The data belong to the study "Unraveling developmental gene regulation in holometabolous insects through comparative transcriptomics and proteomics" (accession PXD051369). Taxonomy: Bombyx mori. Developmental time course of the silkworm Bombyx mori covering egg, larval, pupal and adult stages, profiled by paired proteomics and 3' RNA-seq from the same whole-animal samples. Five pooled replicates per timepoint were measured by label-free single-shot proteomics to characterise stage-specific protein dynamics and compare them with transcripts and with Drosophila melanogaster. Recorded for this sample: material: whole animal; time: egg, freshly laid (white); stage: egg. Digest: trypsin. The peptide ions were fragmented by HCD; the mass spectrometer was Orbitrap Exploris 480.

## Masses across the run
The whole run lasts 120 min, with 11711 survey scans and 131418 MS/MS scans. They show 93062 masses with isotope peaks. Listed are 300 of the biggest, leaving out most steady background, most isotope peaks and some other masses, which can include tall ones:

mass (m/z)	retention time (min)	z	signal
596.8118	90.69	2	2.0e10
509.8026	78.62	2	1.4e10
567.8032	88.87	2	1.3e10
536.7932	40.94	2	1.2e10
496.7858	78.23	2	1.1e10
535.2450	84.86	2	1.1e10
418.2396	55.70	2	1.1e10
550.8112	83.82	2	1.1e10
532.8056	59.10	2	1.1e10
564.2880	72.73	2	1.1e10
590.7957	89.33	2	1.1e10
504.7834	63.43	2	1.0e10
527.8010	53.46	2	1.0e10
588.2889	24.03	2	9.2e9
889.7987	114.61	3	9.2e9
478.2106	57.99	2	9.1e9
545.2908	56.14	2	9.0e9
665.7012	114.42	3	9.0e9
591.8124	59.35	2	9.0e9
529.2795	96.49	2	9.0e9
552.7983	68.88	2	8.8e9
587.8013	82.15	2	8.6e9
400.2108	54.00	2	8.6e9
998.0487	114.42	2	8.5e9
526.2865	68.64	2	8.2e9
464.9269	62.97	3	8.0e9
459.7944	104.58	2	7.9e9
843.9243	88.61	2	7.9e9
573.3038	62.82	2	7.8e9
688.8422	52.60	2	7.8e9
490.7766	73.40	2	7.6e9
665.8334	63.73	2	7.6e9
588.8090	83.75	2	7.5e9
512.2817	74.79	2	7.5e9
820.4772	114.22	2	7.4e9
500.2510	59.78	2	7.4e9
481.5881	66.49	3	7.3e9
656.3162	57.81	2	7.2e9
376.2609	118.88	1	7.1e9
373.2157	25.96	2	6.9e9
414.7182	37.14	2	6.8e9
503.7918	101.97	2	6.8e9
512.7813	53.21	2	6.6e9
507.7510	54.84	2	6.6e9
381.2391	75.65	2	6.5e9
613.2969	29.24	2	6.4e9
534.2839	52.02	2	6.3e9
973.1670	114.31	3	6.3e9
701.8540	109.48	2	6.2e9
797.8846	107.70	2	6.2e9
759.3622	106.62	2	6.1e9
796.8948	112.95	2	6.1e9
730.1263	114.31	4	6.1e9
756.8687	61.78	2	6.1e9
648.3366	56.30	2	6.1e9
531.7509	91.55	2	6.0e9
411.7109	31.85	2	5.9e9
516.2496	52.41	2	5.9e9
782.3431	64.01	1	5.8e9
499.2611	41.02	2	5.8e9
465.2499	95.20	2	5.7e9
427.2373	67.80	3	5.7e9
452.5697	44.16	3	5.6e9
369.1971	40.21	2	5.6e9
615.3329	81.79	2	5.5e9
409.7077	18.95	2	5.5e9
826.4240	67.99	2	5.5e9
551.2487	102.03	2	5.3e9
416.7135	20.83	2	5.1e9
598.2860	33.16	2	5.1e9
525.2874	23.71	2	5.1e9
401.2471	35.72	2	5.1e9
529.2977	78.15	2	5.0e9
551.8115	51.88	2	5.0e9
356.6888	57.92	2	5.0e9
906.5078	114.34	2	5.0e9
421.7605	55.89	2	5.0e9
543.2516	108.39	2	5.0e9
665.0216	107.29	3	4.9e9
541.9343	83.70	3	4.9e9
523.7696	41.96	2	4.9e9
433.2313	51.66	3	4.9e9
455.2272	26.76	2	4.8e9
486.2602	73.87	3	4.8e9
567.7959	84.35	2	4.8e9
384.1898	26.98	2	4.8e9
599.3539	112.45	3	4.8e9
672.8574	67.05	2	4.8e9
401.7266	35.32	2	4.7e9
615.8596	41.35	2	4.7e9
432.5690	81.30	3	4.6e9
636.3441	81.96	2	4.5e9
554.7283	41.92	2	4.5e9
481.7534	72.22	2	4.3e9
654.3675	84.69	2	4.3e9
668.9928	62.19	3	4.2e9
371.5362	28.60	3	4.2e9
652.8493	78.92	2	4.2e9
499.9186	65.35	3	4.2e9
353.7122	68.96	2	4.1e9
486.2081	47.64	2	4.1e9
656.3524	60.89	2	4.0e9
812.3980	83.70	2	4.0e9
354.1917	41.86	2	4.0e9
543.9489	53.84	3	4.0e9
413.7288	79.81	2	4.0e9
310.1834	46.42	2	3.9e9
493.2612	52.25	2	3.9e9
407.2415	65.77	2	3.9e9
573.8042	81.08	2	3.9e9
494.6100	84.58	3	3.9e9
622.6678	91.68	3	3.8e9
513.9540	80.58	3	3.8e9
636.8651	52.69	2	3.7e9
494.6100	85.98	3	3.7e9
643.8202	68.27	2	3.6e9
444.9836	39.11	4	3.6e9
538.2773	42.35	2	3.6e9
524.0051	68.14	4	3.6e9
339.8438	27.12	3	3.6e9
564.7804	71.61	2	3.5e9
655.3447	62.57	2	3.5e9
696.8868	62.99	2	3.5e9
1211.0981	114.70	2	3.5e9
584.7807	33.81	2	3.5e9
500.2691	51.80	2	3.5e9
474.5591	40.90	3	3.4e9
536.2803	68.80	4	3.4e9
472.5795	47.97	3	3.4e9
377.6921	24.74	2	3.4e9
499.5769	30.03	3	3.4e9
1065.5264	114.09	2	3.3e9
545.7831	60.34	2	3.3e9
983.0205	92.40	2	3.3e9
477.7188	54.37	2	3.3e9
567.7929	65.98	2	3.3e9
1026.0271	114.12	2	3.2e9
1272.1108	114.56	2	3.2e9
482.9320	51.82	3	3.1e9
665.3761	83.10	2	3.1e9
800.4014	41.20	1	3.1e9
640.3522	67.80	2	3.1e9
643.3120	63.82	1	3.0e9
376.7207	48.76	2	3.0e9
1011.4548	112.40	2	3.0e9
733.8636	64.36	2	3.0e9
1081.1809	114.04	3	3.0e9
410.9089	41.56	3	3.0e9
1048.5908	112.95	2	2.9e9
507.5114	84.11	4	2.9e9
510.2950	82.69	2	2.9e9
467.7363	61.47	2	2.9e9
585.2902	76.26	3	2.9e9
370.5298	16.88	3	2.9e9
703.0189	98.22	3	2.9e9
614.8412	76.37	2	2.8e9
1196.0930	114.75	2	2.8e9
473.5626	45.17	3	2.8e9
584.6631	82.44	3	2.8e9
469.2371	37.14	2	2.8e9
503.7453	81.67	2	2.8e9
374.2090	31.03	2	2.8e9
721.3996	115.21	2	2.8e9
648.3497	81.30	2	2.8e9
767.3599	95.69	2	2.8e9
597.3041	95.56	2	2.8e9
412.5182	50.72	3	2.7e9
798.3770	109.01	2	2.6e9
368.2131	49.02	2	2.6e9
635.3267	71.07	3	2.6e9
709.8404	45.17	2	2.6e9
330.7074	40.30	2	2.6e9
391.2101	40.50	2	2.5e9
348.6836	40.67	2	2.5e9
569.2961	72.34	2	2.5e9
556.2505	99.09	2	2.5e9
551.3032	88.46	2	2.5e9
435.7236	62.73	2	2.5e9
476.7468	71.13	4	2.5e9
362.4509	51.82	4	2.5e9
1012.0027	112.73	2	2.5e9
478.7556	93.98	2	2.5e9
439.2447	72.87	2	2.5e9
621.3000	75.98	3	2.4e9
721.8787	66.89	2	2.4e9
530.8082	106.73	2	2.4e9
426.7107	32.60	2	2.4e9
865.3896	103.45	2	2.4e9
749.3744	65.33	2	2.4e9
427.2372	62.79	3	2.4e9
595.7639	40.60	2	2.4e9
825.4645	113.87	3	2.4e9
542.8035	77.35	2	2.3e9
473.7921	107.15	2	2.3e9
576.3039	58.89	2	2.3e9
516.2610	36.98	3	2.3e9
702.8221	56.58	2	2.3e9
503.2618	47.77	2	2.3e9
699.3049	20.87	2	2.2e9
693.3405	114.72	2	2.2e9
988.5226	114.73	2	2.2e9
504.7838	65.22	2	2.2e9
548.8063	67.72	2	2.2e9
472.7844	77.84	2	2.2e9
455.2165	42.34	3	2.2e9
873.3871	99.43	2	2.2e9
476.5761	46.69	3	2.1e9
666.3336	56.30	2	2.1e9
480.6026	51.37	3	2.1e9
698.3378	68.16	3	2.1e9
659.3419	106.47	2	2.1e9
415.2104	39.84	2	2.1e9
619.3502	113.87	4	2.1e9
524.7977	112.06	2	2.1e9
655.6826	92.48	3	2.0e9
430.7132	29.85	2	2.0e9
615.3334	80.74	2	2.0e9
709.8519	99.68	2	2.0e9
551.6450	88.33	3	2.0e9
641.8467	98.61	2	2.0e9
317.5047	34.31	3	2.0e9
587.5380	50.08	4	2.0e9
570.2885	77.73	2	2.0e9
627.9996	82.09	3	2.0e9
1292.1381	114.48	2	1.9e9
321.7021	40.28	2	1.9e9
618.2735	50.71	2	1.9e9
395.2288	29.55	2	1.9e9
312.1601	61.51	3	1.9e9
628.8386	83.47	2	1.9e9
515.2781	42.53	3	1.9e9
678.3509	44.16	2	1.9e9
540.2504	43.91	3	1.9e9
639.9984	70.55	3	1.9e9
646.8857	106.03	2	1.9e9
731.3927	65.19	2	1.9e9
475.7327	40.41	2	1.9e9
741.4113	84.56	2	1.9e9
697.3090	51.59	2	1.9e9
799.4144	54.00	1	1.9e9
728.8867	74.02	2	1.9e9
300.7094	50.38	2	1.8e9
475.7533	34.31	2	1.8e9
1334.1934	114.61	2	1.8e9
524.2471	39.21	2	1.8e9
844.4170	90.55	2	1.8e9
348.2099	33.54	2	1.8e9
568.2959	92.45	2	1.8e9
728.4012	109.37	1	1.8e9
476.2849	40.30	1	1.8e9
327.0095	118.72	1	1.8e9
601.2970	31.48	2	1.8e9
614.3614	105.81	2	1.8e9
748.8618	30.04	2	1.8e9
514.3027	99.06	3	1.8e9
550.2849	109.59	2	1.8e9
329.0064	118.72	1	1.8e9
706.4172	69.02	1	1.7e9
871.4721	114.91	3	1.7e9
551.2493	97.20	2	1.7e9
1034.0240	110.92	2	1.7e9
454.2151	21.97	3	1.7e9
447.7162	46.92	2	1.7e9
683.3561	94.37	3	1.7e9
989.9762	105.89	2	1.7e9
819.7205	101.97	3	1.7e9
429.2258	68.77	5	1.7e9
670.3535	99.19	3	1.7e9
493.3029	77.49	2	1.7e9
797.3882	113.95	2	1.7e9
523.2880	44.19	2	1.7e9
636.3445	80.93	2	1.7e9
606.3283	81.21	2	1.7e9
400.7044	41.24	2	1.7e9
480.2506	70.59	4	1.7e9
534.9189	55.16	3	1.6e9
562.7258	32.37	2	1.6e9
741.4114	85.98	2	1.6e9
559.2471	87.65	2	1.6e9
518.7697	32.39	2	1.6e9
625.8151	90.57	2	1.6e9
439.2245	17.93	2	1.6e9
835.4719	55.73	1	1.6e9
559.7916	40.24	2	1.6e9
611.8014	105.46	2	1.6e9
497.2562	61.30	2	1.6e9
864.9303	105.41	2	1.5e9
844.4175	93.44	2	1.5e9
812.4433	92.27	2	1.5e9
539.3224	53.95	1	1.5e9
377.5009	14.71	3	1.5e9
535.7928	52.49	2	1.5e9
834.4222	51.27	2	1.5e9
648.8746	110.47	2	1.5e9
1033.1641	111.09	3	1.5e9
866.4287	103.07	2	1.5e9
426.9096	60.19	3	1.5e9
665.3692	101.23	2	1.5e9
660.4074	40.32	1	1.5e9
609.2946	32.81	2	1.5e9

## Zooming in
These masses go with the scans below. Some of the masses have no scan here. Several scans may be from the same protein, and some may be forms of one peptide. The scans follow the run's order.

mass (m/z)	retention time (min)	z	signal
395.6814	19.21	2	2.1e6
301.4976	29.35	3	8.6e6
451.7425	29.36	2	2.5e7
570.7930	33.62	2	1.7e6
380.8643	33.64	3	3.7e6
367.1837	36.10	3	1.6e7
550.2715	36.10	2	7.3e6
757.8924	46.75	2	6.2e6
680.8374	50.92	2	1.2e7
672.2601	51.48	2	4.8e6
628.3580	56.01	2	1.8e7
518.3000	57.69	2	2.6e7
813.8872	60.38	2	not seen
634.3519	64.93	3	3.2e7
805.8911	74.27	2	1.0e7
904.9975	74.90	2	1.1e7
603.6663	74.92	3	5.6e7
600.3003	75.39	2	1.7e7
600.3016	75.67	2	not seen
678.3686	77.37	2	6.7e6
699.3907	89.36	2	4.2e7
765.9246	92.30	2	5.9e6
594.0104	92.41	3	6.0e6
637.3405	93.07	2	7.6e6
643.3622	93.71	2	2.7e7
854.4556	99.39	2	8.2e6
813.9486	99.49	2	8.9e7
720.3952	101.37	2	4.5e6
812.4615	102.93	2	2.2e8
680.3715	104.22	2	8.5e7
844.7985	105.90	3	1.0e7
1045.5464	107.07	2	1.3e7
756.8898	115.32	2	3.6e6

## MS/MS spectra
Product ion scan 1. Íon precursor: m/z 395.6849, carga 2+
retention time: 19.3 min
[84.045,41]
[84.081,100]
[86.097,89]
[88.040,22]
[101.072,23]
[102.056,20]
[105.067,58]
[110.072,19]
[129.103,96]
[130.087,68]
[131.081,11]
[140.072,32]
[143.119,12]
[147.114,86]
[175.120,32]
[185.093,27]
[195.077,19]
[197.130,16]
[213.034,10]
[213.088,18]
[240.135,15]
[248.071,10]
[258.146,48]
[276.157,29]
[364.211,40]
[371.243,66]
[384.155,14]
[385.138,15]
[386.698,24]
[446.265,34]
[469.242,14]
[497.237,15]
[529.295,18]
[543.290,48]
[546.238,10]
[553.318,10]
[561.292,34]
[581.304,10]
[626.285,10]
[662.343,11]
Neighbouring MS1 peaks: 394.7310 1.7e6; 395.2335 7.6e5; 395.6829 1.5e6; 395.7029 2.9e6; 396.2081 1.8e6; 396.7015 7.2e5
ID: SC[Carbamidomethyl]GDPVR (80%)
Protein: T-complex protein 1 subunit alpha (101742382, A0A8R2AFN9), if the peptide is right
Annotation: 175.120 y1, 371.243 y3, 543.290 y5, 248.071 b2, 469.242 y4-NH3, 88.040 immonium D

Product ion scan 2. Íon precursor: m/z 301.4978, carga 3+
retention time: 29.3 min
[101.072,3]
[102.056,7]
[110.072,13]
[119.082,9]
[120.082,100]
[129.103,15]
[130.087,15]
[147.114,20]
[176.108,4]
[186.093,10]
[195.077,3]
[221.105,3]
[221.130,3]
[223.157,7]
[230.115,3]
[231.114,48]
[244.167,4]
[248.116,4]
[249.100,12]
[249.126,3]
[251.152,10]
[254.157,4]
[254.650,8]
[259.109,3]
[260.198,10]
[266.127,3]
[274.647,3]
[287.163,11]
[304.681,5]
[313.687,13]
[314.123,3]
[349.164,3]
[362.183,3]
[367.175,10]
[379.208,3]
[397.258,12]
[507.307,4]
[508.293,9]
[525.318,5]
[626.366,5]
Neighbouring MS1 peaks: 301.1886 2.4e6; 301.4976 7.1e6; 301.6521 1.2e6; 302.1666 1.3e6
ID: EFTQHIK (99%)
Protein: ATP synthase subunit alpha (692926, Q2F5T3)
Annotation: 147.114 y1, 260.198 y2, 397.258 y3, 525.318 y4, 626.366 y5, 313.687 y5++, 129.103 y1-H2O, 130.087 y1-NH3, 507.307 y4-H2O, 508.293 y4-NH3, 254.650 y4-NH3++, 304.681 y5-H2O++, 259.109 b2-H2O, 102.056 a1, 249.126 a2, 223.157 internal HI-CO, 230.115 internal TQ, 251.152 internal HI, 266.127 internal QH, 349.164 internal TQH-H2O, 367.175 internal TQH, 101.072 immonium Q, 110.072 immonium H, 120.082 immonium F

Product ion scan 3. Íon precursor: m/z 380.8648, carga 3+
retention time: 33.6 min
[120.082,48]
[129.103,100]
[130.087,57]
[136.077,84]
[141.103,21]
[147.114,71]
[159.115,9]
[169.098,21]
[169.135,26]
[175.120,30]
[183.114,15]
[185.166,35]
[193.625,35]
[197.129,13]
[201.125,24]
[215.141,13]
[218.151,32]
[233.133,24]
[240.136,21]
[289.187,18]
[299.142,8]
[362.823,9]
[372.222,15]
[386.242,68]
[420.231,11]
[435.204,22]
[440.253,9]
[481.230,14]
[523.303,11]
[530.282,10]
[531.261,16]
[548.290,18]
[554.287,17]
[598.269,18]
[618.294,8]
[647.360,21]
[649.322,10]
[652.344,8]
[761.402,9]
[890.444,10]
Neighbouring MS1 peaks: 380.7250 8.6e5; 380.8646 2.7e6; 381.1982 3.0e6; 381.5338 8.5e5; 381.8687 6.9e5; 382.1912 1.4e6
ID: M[Oxidation]LEVEHPAAK (99%)
Protein: T-complex protein 1 subunit alpha (101742382, A0A8R2AFN9)
Annotation: 147.114 y1, 218.151 y2, 289.187 y3, 386.242 y4, 193.625 y4++, 523.303 y5, 652.344 y6, 129.103 y1-H2O, 130.087 y1-NH3, 201.125 y2-NH3, 197.129 b2-CH4SO, 554.287 b5-CH4SO, 233.133 a2, 240.136 internal PAA, 435.204 internal EHPA

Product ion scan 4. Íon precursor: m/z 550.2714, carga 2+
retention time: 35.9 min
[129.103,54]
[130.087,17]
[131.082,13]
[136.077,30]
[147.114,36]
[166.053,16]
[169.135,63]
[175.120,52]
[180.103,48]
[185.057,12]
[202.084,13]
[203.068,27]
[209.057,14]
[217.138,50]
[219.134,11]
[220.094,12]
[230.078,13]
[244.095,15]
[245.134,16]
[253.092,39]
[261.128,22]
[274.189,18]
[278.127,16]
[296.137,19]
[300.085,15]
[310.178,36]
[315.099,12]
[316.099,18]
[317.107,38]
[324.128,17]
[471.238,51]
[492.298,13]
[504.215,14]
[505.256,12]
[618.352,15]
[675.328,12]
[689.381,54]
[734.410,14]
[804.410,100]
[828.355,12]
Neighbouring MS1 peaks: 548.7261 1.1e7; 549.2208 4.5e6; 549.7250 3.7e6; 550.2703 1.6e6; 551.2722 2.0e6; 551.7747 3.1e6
ID: SAHDALC[Carbamidomethyl]AVR (99%)
Protein: T-complex protein 1 subunit alpha (101742382, A0A8R2AFN9)
Annotation: 175.120 y1, 274.189 y2, 505.256 y4, 689.381 y6, 804.410 y7, 471.238 y8++, 296.137 b3, 278.127 b3-H2O, 131.082 a2

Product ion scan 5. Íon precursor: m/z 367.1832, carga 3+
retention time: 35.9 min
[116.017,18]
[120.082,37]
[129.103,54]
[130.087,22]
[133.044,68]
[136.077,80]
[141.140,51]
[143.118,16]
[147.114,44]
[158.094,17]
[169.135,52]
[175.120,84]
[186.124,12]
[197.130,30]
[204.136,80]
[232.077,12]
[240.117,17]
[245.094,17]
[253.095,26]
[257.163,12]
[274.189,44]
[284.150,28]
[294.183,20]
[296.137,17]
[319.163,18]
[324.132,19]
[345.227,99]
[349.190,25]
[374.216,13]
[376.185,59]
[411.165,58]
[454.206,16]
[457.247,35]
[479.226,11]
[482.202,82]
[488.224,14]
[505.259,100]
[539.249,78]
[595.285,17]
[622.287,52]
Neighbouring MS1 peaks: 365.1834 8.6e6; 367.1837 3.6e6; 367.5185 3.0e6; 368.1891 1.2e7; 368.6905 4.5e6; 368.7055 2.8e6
The same neutral mass as scan 4, in a different charge state and at about the same time. The peaks in common include that scan's b3, y1, y2 and y4.
ID: SAHDALC[Carbamidomethyl]AVR (99%)
Protein: T-complex protein 1 subunit alpha (101742382, A0A8R2AFN9)
Annotation: 175.120 y1, 274.189 y2, 345.227 y3, 505.259 y4, 296.137 b3, 411.165 b4, 482.202 b5, 595.285 b6, 158.094 y1-NH3, 257.163 y2-NH3, 454.206 a5, 324.132 internal AHD, 133.044 immonium C(cam)

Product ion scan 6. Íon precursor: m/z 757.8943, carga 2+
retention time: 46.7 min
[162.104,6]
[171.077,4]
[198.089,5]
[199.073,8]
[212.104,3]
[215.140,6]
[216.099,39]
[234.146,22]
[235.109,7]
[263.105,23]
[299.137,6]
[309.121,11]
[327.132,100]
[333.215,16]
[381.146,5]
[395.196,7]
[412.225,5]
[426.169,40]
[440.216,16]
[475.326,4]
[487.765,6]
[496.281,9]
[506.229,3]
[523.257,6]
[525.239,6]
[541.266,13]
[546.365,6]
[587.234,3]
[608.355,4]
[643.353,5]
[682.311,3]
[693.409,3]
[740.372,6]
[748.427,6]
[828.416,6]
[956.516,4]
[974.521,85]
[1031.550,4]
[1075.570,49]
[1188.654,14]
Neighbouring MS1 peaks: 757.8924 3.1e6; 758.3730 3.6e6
ID: [Delta:H(2)C(2)]-DGQITPESDASLKK (85%)
Protein: ATP synthase subunit alpha (692926, Q2F5T3)
Annotation: 475.326 y4, 546.365 y5, 748.427 y7, 974.521 y9, 487.765 y9++, 1075.570 y10, 1188.654 y11, 199.073 b2, 327.132 b3, 440.216 b4, 541.266 b5, 956.516 y9-H2O, 309.121 b3-H2O, 523.257 b5-H2O, 171.077 a2, 299.137 a3, 412.225 a4, 215.140 internal IT, 587.234 internal PESDAS

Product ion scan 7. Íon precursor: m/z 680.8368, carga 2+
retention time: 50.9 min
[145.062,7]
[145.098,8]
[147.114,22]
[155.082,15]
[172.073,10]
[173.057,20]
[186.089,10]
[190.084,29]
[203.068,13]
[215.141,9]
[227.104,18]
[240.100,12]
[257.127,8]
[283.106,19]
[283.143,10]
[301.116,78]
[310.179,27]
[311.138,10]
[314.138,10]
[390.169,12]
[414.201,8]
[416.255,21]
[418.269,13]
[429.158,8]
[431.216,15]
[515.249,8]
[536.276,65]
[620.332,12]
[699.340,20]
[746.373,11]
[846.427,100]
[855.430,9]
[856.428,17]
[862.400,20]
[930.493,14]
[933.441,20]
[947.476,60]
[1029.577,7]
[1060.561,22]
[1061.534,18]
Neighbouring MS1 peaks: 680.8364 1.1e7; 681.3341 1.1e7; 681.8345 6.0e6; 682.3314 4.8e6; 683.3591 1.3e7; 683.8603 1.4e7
ID: DGQITPESDASLK (99%)
Protein: ATP synthase subunit alpha (692926, Q2F5T3)
Annotation: 147.114 y1, 418.269 y4, 620.332 y6, 846.427 y8, 947.476 y9, 1060.561 y10, 173.057 b2, 301.116 b3, 414.201 b4, 515.249 b5, 283.106 b3-H2O, 145.062 a2, 186.089 internal GQ, 203.068 internal SD, 215.141 internal IT, 227.104 internal PE, 314.138 internal PES

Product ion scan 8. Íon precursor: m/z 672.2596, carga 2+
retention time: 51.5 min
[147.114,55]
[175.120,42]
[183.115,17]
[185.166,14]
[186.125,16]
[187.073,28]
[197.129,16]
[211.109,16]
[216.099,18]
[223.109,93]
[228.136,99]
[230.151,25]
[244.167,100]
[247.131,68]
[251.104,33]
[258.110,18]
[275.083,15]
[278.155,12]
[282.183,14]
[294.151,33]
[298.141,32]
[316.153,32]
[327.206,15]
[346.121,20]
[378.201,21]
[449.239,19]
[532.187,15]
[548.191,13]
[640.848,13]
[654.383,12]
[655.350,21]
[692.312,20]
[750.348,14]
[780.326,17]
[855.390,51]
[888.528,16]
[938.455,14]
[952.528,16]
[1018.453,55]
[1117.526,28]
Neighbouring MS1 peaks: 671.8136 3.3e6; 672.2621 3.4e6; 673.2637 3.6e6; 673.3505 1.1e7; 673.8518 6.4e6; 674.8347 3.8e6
ID: SYEDAC[Carbamidomethyl]NAGELD (60%)
Protein: T-complex protein 1 subunit alpha (101742382, A0A8R2AFN9), if the peptide is right
Annotation: 247.131 y2, 251.104 b2, 548.191 b5-H2O, 223.109 a2

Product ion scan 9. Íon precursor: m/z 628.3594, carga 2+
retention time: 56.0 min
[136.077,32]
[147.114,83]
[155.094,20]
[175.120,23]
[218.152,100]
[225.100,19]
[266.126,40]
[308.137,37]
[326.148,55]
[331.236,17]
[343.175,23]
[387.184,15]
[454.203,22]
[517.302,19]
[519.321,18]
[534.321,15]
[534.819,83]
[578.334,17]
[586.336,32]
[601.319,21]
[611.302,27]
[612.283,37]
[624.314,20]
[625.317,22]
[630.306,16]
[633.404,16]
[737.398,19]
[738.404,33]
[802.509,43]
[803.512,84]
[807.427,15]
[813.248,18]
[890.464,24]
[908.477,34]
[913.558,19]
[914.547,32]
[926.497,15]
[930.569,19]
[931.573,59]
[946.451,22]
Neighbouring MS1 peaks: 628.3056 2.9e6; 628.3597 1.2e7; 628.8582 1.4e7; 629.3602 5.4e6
ID: TSHQGLLSTIAK (99%)
Protein: ATP synthase subunit alpha (692926, Q2F5T3)
Annotation: 147.114 y1, 218.152 y2, 331.236 y3, 519.321 y5, 802.509 y8, 930.569 y9, 534.321 y10++, 326.148 b3, 624.314 b6, 737.398 b7, 308.137 b3-H2O

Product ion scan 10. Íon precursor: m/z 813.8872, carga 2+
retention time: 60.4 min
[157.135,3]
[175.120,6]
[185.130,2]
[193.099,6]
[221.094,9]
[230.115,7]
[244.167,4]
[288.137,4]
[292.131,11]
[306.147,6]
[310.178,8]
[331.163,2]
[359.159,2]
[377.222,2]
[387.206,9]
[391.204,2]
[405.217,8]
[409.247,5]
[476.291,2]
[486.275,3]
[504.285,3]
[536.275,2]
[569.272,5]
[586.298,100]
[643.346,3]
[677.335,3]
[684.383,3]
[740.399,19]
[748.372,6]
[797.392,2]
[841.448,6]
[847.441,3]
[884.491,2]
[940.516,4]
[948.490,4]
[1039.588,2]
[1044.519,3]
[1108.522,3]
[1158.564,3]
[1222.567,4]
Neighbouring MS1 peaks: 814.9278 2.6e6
ID: GYALNC[Carbamidomethyl]TVASQAM[Oxidation]PK (99%)
Protein: T-complex protein 1 subunit alpha (101742382, A0A8R2AFN9)
Annotation: 244.167 y2, 391.204 y3, 677.335 y6, 748.372 y7, 847.441 y8, 948.490 y9, 1108.522 y10, 1222.567 y11, 221.094 b2, 292.131 b3, 405.217 b4, 884.491 y9-CH4SO, 1044.519 y10-CH4SO, 1158.564 y11-CH4SO, 387.206 b4-H2O, 193.099 a2, 377.222 a4

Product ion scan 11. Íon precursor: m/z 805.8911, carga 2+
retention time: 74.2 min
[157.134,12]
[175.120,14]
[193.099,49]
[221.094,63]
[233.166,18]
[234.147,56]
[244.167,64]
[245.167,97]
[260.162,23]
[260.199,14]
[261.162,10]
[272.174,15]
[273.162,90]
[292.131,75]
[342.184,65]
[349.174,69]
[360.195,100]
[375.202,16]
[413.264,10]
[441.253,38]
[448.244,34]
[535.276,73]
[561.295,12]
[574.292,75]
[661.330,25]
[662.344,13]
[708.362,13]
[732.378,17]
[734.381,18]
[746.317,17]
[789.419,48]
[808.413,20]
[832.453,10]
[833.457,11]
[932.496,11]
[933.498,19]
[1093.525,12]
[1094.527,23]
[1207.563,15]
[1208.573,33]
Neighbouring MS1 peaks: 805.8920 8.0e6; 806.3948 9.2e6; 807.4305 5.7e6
Relative to scan 10, the neutral mass is about 15.99 Da lighter. Recurring here: that scan's b2, b3 and y2. Moved by the same mass: that scan's y3 to 375.202, y6 to 661.330, y7 to 732.378, y9 to 932.496.
ID: GYALNC[Carbamidomethyl]TVASQAMPK (99%)
Protein: T-complex protein 1 subunit alpha (101742382, A0A8R2AFN9)
Annotation: 244.167 y2, 375.202 y3, 661.330 y6, 732.378 y7, 932.496 y9, 221.094 b2, 292.131 b3, 193.099 a2

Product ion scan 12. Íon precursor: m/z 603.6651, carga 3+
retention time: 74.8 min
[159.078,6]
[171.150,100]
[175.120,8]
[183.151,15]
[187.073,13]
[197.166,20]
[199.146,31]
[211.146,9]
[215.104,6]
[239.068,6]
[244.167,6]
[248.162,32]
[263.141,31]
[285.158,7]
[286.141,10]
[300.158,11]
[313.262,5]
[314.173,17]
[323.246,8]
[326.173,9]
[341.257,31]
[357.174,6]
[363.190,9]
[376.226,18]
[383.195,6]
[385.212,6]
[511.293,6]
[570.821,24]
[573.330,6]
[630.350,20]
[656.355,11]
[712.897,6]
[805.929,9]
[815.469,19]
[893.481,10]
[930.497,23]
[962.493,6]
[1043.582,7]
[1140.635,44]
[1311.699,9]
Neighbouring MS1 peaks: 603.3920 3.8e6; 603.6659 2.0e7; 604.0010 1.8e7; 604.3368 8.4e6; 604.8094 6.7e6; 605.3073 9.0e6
ID: VVDALGNPIDGKGPIDTK (99%)
Protein: ATP synthase subunit alpha (692926, Q2F5T3)
Annotation: 248.162 y2, 363.190 y3, 573.330 y5, 630.350 y6, 815.469 y8, 930.497 y9, 1043.582 y10, 1140.635 y11, 570.821 y11++, 1311.699 y13, 656.355 y13++, 712.897 y14++, 805.929 y16++, 199.146 b2, 314.173 b3, 385.212 b4, 171.150 a2, 159.078 internal DA-CO, 183.151 internal PI-CO, 187.073 internal DA, 211.146 internal PI, 215.104 internal VD, 285.158 internal LGN, 286.141 internal VDA, 300.158 internal DAL, 326.173 internal PID, 383.195 internal PIDG, 511.293 internal PIDGK

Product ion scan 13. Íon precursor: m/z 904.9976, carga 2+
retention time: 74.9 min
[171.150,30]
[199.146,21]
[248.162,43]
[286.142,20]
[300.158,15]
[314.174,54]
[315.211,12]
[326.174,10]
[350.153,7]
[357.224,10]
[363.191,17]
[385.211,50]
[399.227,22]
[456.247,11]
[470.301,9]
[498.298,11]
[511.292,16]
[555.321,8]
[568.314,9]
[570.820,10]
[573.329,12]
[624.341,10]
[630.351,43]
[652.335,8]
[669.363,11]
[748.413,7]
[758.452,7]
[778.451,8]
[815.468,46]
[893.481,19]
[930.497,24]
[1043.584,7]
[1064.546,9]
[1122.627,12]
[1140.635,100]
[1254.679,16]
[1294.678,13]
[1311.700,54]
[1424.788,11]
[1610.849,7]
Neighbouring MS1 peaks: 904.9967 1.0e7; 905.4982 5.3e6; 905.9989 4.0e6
The same neutral mass as scan 12, at another charge and at about the same time. The peaks in common include that scan's y5, y6, y8, y9, y10, y11, y11++ and y13.
ID: VVDALGNPIDGKGPIDTK (99%)
Protein: ATP synthase subunit alpha (692926, Q2F5T3)
Annotation: 248.162 y2, 363.191 y3, 573.329 y5, 630.351 y6, 758.452 y7, 815.468 y8, 930.497 y9, 1043.584 y10, 1140.635 y11, 570.820 y11++, 1254.679 y12, 1311.700 y13, 1424.788 y14, 748.413 y15++, 1610.849 y16, 199.146 b2, 314.174 b3, 385.211 b4, 498.298 b5, 555.321 b6, 669.363 b7, 1122.627 y11-H2O, 1294.678 y13-NH3, 652.335 b7-NH3, 171.150 a2, 470.301 a5, 286.142 internal VDA, 300.158 internal DAL, 326.174 internal PID, 399.227 internal VDAL, 511.292 internal PIDGK, 568.314 internal PIDGKG

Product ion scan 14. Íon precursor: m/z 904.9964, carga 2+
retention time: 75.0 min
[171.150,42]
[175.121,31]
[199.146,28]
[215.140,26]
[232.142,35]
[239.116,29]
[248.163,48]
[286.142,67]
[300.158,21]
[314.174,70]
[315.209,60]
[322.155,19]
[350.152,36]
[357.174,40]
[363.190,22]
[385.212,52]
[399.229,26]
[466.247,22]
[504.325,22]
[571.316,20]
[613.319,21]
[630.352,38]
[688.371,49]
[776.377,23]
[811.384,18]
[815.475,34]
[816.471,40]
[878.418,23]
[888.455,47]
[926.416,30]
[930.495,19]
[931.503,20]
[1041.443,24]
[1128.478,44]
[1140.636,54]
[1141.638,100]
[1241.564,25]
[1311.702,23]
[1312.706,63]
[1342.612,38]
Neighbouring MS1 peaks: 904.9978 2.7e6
The same precursor as scan 13 and at about the same time. The peaks in common include that scan's b4, y2, y3, y6, y8, y9, y11 and y13.
ID: VVDALGNPIDGKGPIDTK (99%)
Protein: ATP synthase subunit alpha (692926, Q2F5T3)
Annotation: 248.163 y2, 363.190 y3, 630.352 y6, 815.475 y8, 930.495 y9, 1140.636 y11, 1311.702 y13, 199.146 b2, 314.174 b3, 385.212 b4, 613.319 y6-NH3, 171.150 a2, 286.142 internal VDA, 300.158 internal DAL, 399.229 internal VDAL, 931.503 y9 iso1

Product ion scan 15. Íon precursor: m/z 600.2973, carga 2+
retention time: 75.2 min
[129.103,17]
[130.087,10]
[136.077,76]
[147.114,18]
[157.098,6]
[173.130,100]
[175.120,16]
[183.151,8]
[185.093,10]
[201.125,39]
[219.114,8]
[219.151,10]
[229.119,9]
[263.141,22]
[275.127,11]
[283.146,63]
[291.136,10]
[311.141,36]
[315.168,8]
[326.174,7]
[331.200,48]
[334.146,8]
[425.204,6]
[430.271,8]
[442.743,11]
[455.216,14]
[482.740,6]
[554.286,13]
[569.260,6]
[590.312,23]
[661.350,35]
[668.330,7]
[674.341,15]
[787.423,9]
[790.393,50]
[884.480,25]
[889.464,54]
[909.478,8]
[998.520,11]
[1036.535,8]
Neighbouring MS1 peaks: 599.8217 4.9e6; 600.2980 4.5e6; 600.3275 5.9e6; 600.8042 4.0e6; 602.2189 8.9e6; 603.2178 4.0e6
ID: YFVEAGAMGVR (90%)
Protein: T-complex protein 1 subunit alpha (101742382, A0A8R2AFN9)
Annotation: 175.120 y1, 590.312 y6, 661.350 y7, 790.393 y8, 889.464 y9, 1036.535 y10, 311.141 b2, 283.146 a2, 129.103 internal GV-CO, 157.098 internal GV, 229.119 internal VE, 136.077 immonium Y
Another precursor seems to contribute: SINPLDEVPSK/2 at m/z 599.82, with 147.114 y1, 201.125 b2, 315.168 b3, 331.200 y3, 430.271 y4, 674.341 y6, 787.423 y7, 884.480 y8, 998.520 y9

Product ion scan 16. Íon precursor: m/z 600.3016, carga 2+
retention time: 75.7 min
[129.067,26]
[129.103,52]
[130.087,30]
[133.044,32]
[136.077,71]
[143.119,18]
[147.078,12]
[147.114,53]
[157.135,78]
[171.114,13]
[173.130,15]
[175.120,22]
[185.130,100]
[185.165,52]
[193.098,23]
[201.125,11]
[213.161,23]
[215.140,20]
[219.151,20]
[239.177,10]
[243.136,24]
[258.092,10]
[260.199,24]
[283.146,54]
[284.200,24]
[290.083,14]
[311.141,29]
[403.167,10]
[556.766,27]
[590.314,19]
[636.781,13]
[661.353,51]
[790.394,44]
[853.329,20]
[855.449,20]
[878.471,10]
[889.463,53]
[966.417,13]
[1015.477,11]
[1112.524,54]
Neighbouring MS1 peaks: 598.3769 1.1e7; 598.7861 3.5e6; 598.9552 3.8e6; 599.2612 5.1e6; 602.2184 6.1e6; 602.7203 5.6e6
The same precursor as scan 15. Shared peaks include that scan's b2, y1, y6, y7, y8 and y9.
ID: YFVEAGAMGVR (99%)
Protein: T-complex protein 1 subunit alpha (101742382, A0A8R2AFN9)
Annotation: 175.120 y1, 590.314 y6, 661.353 y7, 790.394 y8, 889.463 y9, 311.141 b2, 283.146 a2, 136.077 immonium Y

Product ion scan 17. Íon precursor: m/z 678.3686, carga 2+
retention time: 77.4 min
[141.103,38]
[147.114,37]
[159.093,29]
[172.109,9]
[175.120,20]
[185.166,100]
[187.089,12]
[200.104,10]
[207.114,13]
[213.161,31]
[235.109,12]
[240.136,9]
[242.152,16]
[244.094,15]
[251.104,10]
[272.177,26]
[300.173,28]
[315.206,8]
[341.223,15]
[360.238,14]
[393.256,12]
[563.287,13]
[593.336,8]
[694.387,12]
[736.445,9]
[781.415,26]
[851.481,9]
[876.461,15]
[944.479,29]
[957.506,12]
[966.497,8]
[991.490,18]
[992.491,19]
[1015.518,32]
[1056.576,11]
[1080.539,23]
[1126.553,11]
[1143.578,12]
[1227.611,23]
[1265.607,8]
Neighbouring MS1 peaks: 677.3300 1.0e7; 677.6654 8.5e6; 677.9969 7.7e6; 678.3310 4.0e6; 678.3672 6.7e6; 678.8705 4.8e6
ID: VLQAYSTAEFVK (99%)
Protein: sphingomyelin phosphodiesterase (A0A8R2C6Z7)
Annotation: 147.114 y1, 393.256 y3, 593.336 y5, 694.387 y6, 781.415 y7, 944.479 y8, 1015.518 y9, 1143.578 y10, 213.161 b2, 341.223 b3, 1126.553 y10-NH3, 563.287 y10-H2O++, 185.166 a2, 172.109 internal QA-CO, 200.104 internal QA, 207.114 internal AY-CO, 235.109 internal AY, 242.152 internal LQ, 251.104 internal YS
Another precursor seems to contribute: KFNDDFTLTVR/2 at m/z 678.36, with 175.120 y1, 736.445 y6, 966.497 y8, 1080.539 y9, 1227.611 y10

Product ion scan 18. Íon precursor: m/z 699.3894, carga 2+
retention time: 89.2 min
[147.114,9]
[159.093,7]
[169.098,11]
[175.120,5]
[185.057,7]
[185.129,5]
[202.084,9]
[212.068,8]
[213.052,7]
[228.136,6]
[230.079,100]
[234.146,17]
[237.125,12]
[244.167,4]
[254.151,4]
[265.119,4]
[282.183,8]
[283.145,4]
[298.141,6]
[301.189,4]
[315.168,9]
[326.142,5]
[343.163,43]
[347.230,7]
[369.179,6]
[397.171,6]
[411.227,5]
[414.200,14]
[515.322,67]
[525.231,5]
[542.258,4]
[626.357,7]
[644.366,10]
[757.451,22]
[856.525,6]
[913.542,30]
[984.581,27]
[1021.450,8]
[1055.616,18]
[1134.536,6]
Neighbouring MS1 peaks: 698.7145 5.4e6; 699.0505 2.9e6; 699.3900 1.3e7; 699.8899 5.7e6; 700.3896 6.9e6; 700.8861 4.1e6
ID: DNLAAGVLEPAISK (99%)
Protein: T-complex protein 1 subunit alpha (101742382, A0A8R2AFN9)
Annotation: 147.114 y1, 234.146 y2, 347.230 y3, 515.322 y5, 644.366 y6, 757.451 y7, 856.525 y8, 913.542 y9, 984.581 y10, 1055.616 y11, 230.079 b2, 343.163 b3, 414.200 b4, 542.258 b6, 626.357 y6-H2O, 212.068 b2-H2O, 213.052 b2-NH3, 397.171 b4-NH3, 525.231 b6-NH3, 202.084 a2, 315.168 a3, 169.098 internal PA, 185.129 internal LA, 228.136 internal NL, 282.183 internal PAI, 298.141 internal EPA, 411.227 internal LEPA

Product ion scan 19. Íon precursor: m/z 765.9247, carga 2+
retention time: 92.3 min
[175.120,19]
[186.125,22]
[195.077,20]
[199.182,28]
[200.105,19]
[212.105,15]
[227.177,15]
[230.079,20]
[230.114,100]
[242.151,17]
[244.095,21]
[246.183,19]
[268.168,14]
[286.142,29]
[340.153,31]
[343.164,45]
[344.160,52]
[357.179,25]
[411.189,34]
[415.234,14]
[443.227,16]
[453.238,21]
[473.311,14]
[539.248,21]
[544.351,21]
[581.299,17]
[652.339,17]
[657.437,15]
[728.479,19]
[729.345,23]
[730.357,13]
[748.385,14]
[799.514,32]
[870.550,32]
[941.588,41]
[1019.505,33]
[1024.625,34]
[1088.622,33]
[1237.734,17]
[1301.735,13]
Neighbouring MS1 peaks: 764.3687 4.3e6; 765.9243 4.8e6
ID: TQNVM[Oxidation]AAAAIANIVK (99%)
Protein: T-complex protein 1 subunit alpha (101742382, A0A8R2AFN9)
Annotation: 246.183 y2, 473.311 y4, 544.351 y5, 657.437 y6, 728.479 y7, 799.514 y8, 870.550 y9, 941.588 y10, 1088.622 y11, 1301.735 y13, 230.114 b2, 344.160 b3, 443.227 b4, 1024.625 y11-CH4SO, 1237.734 y13-CH4SO, 212.105 b2-H2O, 415.234 a4

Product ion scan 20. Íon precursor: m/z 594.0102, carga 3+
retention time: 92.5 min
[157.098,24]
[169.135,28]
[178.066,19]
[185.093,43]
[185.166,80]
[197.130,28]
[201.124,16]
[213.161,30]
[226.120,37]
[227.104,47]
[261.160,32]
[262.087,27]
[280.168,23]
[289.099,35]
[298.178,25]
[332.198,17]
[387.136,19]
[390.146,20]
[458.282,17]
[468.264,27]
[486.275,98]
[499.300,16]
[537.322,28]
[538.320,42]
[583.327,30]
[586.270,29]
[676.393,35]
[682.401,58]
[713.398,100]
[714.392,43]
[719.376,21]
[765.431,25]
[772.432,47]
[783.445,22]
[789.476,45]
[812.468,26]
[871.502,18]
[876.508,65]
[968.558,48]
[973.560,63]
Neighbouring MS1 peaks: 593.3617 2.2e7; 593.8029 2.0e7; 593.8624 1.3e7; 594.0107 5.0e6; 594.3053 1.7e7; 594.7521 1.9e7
ID: RTGAIVDVPVGEQILGR (90%)
Protein: ATP synthase subunit alpha (692926, Q2F5T3)
Annotation: 772.432 y7, 871.502 y8, 968.558 y9, 499.300 b5, 713.398 b7, 812.468 b8
Another precursor seems to contribute: VLPSITSEVLK/2 at m/z 593.36, with 213.161 b2, 676.393 y6, 789.476 y7, 876.508 y8, 973.560 y9

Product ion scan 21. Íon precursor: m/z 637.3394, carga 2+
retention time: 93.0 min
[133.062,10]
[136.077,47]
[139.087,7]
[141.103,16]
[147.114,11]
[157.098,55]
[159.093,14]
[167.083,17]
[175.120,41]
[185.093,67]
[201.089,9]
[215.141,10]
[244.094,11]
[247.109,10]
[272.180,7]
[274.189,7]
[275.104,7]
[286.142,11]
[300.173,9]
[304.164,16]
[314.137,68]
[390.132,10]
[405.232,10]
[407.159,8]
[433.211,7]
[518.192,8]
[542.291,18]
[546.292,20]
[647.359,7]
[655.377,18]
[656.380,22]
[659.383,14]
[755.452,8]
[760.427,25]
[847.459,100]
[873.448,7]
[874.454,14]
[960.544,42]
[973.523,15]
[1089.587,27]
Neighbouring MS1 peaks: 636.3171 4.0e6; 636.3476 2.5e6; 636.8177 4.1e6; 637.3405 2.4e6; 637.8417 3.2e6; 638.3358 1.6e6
ID: [Acetyl]-AAEISTILEER (85%)
Protein: ATP synthase subunit alpha (692926, Q2F5T3)
Annotation: 175.120 y1, 304.164 y2, 433.211 y3, 546.292 y4, 659.383 y5, 760.427 y6, 847.459 y7, 960.544 y8, 1089.587 y9, 185.093 b2, 314.137 b3, 167.083 b2-H2O, 157.098 a2, 286.142 a3, 201.089 internal AE, 215.141 internal TI

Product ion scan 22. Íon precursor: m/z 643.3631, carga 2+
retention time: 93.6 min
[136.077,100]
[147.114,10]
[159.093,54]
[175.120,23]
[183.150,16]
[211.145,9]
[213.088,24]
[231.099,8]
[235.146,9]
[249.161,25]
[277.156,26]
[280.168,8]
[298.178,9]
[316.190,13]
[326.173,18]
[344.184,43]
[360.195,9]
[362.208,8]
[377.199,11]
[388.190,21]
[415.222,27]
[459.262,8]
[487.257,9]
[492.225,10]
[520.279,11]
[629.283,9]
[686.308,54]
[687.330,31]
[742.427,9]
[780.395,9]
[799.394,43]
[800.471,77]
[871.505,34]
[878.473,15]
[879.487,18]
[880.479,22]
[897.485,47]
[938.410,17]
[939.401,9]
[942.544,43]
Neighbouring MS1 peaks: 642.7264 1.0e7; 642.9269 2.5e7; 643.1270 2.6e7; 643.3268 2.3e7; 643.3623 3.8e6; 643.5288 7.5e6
ID: [Acetyl]-STIAAPLSVAGTR (90%)
Protein: T-complex protein 1 subunit alpha (101742382, A0A8R2AFN9)
Annotation: 175.120 y1, 800.471 y8, 871.505 y9, 942.544 y10, 231.099 b2, 344.184 b3, 415.222 b4, 213.088 b2-H2O, 326.173 b3-H2O, 316.190 a3, 280.168 internal PLS-H2O, 298.178 internal PLS

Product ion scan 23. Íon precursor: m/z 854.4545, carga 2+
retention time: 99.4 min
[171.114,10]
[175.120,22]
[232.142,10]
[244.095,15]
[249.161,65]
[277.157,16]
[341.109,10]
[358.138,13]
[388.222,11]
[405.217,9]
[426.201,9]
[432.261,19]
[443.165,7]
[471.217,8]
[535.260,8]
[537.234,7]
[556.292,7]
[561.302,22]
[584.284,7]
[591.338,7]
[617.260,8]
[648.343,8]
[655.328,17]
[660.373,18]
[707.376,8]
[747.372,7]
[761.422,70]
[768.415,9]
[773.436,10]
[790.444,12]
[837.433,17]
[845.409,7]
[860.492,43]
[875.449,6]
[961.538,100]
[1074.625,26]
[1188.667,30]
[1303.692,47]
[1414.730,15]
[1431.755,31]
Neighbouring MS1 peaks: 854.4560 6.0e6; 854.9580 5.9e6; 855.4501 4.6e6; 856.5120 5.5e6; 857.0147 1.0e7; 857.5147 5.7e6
ID: YIQDNLTVTVESLGR (99%)
Protein: T-complex protein 1 subunit alpha (101742382, A0A8R2AFN9)
Annotation: 175.120 y1, 232.142 y2, 432.261 y4, 561.302 y5, 660.373 y6, 761.422 y7, 860.492 y8, 961.538 y9, 1074.625 y10, 1188.667 y11, 1303.692 y12, 1431.755 y13, 277.157 b2, 405.217 b3, 747.372 b6, 1414.730 y13-NH3, 707.376 y13-H2O++, 617.260 b5-NH3, 249.161 a2, 171.114 internal LG, 244.095 internal QD, 358.138 internal QDN

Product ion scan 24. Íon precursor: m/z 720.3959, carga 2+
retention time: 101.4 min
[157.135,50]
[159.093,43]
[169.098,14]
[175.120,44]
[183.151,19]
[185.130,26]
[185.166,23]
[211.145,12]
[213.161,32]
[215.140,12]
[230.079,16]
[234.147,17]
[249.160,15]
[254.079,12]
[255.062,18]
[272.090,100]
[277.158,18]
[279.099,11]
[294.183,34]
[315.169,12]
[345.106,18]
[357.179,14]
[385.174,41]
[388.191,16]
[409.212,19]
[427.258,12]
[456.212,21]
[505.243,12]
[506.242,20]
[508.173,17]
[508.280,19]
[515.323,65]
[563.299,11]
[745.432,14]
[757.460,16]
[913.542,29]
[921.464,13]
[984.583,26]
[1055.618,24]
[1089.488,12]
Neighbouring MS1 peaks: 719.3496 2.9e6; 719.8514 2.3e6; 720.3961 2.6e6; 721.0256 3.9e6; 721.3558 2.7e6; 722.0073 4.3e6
Against scan 18, the neutral mass is about 42.01 Da heavier. Shared peaks include scan 18's y2, y5, y9, y10 and y11. Shifted by that mass: that scan's b2 to 272.090, b3 to 385.174, b4 to 456.212.
ID: [Acetyl]-DNLAAGVLEPAISK (75%)
Protein: T-complex protein 1 subunit alpha (101742382, A0A8R2AFN9), if the peptide is right
Annotation: 234.147 y2, 515.323 y5, 913.542 y9, 984.583 y10, 1055.618 y11, 272.090 b2, 385.174 b3, 456.212 b4, 254.079 b2-H2O, 255.062 b2-NH3, 357.179 a3, 157.135 internal LA-CO, 169.098 internal PA, 185.130 internal LA, 185.166 internal VL-CO, 213.161 internal VL

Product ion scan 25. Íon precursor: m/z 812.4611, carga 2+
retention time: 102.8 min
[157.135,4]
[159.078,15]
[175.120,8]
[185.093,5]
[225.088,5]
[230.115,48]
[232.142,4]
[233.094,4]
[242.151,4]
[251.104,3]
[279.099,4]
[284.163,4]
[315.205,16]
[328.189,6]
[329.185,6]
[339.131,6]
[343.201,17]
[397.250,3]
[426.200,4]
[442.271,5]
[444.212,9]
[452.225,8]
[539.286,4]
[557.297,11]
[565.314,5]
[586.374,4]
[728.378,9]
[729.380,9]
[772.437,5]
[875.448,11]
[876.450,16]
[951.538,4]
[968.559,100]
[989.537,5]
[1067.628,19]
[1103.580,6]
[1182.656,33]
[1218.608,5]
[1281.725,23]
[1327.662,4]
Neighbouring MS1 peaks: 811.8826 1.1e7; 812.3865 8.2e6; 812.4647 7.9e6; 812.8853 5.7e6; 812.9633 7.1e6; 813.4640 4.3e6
Compared with scan 20, the neutral mass is about 156.10 Da lighter. The peaks in common include scan 20's y7 and y9. Moved by the same mass: that scan's b5 to 343.201 (b4 here), b7 to 557.297 (b6 here).
ID: TGAIVDVPVGEQILGR (99%)
Protein: ATP synthase subunit alpha (692926, Q2F5T3)
Annotation: 175.120 y1, 232.142 y2, 586.374 y5, 772.437 y7, 968.559 y9, 1067.628 y10, 1182.656 y11, 1281.725 y12, 159.078 b2, 230.115 b3, 343.201 b4, 442.271 b5, 557.297 b6, 951.538 y9-NH3, 539.286 b6-H2O, 315.205 a4, 242.151 internal QI, 328.189 internal IVD

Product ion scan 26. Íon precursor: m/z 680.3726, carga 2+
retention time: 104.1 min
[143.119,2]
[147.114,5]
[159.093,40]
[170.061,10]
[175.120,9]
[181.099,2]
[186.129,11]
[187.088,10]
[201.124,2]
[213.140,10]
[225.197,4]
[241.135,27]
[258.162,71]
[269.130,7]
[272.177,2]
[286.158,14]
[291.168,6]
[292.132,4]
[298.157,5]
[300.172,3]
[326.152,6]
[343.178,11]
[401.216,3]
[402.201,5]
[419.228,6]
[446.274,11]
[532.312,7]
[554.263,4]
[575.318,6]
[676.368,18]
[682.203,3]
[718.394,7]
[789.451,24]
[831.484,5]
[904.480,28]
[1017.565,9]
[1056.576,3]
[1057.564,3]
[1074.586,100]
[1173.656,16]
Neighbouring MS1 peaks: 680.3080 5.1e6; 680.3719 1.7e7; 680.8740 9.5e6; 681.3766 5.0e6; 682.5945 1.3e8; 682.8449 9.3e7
ID: WVGLDLTEGTLR (99%)
Protein: T-complex protein 1 subunit alpha (101742382, A0A8R2AFN9)
Annotation: 175.120 y1, 446.274 y4, 575.318 y5, 676.368 y6, 789.451 y7, 904.480 y8, 1017.565 y9, 1074.586 y10, 1173.656 y11, 286.158 b2, 343.178 b3, 1056.576 y10-H2O, 1057.564 y10-NH3, 258.162 a2, 159.093 immonium W
Another precursor seems to contribute: MNC[Carbamidomethyl]M[Oxidation]EYAYQLWLQGSK/3 at m/z 679.97, with 147.114 y1, 291.168 y3, 419.228 y4, 532.312 y5, 682.203 b5, 718.394 y6

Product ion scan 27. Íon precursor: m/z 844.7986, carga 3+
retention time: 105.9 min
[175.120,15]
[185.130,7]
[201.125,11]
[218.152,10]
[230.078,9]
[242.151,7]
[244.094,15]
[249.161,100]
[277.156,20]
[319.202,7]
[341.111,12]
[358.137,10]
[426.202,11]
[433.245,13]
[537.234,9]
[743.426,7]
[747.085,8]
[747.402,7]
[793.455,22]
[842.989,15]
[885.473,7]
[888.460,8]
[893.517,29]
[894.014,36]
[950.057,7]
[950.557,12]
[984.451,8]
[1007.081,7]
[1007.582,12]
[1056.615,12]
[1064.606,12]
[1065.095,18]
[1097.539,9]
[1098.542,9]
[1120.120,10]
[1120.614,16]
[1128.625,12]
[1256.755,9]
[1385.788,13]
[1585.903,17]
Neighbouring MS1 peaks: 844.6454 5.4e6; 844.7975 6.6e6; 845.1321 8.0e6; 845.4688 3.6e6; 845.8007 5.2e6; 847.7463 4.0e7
Compared with scan 23, the neutral mass is about 824.48 Da heavier. The peaks in common include that scan's b2. Moved by the same mass: scan 23's y2 to 1056.615 (y10 here), y4 to 1256.755 (y12 here), y5 to 1385.788 (y13 here), y7 to 1585.903 (y15 here).
ID: YIQDNLTVTVESLGRPSLINTAK (99%)
Protein: T-complex protein 1 subunit alpha (101742382, A0A8R2AFN9)
Annotation: 218.152 y2, 319.202 y3, 433.245 y4, 1056.615 y10, 1256.755 y12, 1385.788 y13, 1585.903 y15, 793.455 y15++, 842.989 y16++, 893.517 y17++, 950.057 y18++, 1007.081 y19++, 1064.606 y20++, 1128.625 y21++, 277.156 b2, 201.125 y2-NH3, 1120.120 y21-NH3++, 885.473 b16-NH3++, 249.161 a2, 230.078 internal DN, 242.151 internal IQ, 244.094 internal QD, 358.137 internal QDN, 894.014 y17++ iso1, 950.557 y18++ iso1, 1007.582 y19++ iso1, 1120.614 y21-NH3++ iso1

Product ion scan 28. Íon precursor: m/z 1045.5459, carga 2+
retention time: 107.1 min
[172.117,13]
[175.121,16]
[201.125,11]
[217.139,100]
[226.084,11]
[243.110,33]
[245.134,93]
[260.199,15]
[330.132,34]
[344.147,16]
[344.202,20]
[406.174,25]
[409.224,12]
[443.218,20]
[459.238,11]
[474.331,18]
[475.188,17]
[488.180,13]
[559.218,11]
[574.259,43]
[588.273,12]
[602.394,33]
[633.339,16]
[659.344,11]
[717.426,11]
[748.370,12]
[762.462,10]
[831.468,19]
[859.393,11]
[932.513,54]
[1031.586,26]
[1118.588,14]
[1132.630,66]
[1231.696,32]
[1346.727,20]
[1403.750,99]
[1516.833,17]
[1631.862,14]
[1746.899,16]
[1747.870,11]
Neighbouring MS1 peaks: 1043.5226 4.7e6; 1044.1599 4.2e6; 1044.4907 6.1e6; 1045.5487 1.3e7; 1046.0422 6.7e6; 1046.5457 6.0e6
ID: MLVDDIGDVTVTNDGATILK (99%)
Protein: T-complex protein 1 subunit alpha (101742382, A0A8R2AFN9)
Annotation: 260.199 y2, 474.331 y4, 602.394 y6, 717.426 y7, 831.468 y8, 932.513 y9, 1031.586 y10, 1132.630 y11, 1231.696 y12, 1346.727 y13, 1403.750 y14, 1516.833 y15, 1631.862 y16, 1746.899 y17, 245.134 b2, 344.202 b3, 574.259 b5, 859.393 b8, 217.139 a2, 201.125 internal VT, 330.132 internal VDD, 344.147 internal DDI, 443.218 internal LVDD

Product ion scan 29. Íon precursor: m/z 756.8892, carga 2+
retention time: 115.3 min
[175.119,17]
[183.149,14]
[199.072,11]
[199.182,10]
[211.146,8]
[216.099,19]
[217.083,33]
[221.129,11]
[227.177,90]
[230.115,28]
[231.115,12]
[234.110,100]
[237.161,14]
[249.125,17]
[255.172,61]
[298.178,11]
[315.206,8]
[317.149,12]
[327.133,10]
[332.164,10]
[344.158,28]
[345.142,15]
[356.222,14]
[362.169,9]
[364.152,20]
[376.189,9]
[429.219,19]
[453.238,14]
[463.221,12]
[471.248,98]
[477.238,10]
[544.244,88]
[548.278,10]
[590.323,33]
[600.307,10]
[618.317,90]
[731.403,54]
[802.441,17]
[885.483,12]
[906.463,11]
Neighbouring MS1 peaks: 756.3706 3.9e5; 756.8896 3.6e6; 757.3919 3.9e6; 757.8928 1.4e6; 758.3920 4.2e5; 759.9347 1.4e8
ID: [Acetyl]-IVTDFLATFTQSQ (90%)
Protein: ATP synthase subunit alpha (692926, Q2F5T3)
Annotation: 234.110 y2, 362.169 y3, 463.221 y4, 255.172 b2, 356.222 b3, 471.248 b4, 618.317 b5, 731.403 b6, 802.441 b7, 216.099 y2-H2O, 217.083 y2-NH3, 344.158 y3-H2O, 345.142 y3-NH3, 237.161 b2-H2O, 453.238 b4-H2O, 600.307 b5-H2O, 885.483 b8-H2O, 227.177 a2, 590.323 a5, 221.129 internal TF-CO, 230.115 internal TQ, 231.115 internal TF-H2O, 249.125 internal TF, 317.149 internal TQS, 364.152 internal TDF, 376.189 internal DFL, 477.238 internal TDFL

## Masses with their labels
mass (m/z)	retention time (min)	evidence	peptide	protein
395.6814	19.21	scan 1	SC[Carbamidomethyl]GDPVR (uncertain)	T-complex protein 1 subunit alpha (A0A8R2AFN9), if the peptide is right
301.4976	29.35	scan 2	EFTQHIK	ATP synthase subunit alpha (Q2F5T3)
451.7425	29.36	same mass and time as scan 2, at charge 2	EFTQHIK	ATP synthase subunit alpha (Q2F5T3)
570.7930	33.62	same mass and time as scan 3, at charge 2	M[Oxidation]LEVEHPAAK	T-complex protein 1 subunit alpha (A0A8R2AFN9)
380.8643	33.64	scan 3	M[Oxidation]LEVEHPAAK	T-complex protein 1 subunit alpha (A0A8R2AFN9)
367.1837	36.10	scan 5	SAHDALC[Carbamidomethyl]AVR	T-complex protein 1 subunit alpha (A0A8R2AFN9)
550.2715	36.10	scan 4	SAHDALC[Carbamidomethyl]AVR	T-complex protein 1 subunit alpha (A0A8R2AFN9)
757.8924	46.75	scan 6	[Delta:H(2)C(2)]-DGQITPESDASLKK	ATP synthase subunit alpha (Q2F5T3)
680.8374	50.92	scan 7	DGQITPESDASLK	ATP synthase subunit alpha (Q2F5T3)
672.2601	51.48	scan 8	SYEDAC[Carbamidomethyl]NAGELD (uncertain)	T-complex protein 1 subunit alpha (A0A8R2AFN9), if the peptide is right
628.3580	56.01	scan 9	TSHQGLLSTIAK	ATP synthase subunit alpha (Q2F5T3)
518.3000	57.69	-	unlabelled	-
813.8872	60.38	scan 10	GYALNC[Carbamidomethyl]TVASQAM[Oxidation]PK	T-complex protein 1 subunit alpha (A0A8R2AFN9)
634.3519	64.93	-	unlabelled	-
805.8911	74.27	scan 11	GYALNC[Carbamidomethyl]TVASQAMPK	T-complex protein 1 subunit alpha (A0A8R2AFN9)
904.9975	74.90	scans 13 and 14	VVDALGNPIDGKGPIDTK	ATP synthase subunit alpha (Q2F5T3)
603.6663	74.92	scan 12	VVDALGNPIDGKGPIDTK	ATP synthase subunit alpha (Q2F5T3)
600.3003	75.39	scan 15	YFVEAGAMGVR	T-complex protein 1 subunit alpha (A0A8R2AFN9)
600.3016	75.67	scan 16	YFVEAGAMGVR	T-complex protein 1 subunit alpha (A0A8R2AFN9)
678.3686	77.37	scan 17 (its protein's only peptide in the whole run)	VLQAYSTAEFVK	sphingomyelin phosphodiesterase (A0A8R2C6Z7) (rests on one peptide)
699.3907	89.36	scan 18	DNLAAGVLEPAISK	T-complex protein 1 subunit alpha (A0A8R2AFN9)
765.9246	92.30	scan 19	TQNVM[Oxidation]AAAAIANIVK	T-complex protein 1 subunit alpha (A0A8R2AFN9)
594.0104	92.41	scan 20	RTGAIVDVPVGEQILGR	ATP synthase subunit alpha (Q2F5T3)
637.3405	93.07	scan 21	[Acetyl]-AAEISTILEER	ATP synthase subunit alpha (Q2F5T3)
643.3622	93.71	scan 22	[Acetyl]-STIAAPLSVAGTR	T-complex protein 1 subunit alpha (A0A8R2AFN9)
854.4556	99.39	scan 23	YIQDNLTVTVESLGR	T-complex protein 1 subunit alpha (A0A8R2AFN9)
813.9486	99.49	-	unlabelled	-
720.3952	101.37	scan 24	[Acetyl]-DNLAAGVLEPAISK (uncertain)	T-complex protein 1 subunit alpha (A0A8R2AFN9), if the peptide is right
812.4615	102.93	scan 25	TGAIVDVPVGEQILGR	ATP synthase subunit alpha (Q2F5T3)
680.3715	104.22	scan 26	WVGLDLTEGTLR	T-complex protein 1 subunit alpha (A0A8R2AFN9)
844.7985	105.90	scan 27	YIQDNLTVTVESLGRPSLINTAK	T-complex protein 1 subunit alpha (A0A8R2AFN9)
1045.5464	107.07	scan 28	MLVDDIGDVTVTNDGATILK	T-complex protein 1 subunit alpha (A0A8R2AFN9)
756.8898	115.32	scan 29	[Acetyl]-IVTDFLATFTQSQ	ATP synthase subunit alpha (Q2F5T3)

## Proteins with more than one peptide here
- Scans 2, 6, 7, 9, 12, 13, 14, 20, 21, 25 and 29: 9 peptides of ATP synthase subunit alpha (692926, Q2F5T3). These scans cover residues 46-56, 131-165 and 508-553 of its 553 residues.
- Scans 3, 4, 5, 10, 11, 15, 16, 18, 19, 22, 23, 26, 27 and 28: 11 peptides of T-complex protein 1 subunit alpha (101742382, A0A8R2AFN9). These scans cover residues 2-14, 22-36, 47-76, 134-156, 216-230, 302-312, 394-403 and 488-513 of its 555 residues. Scans 1, 8 and 24 may belong here too.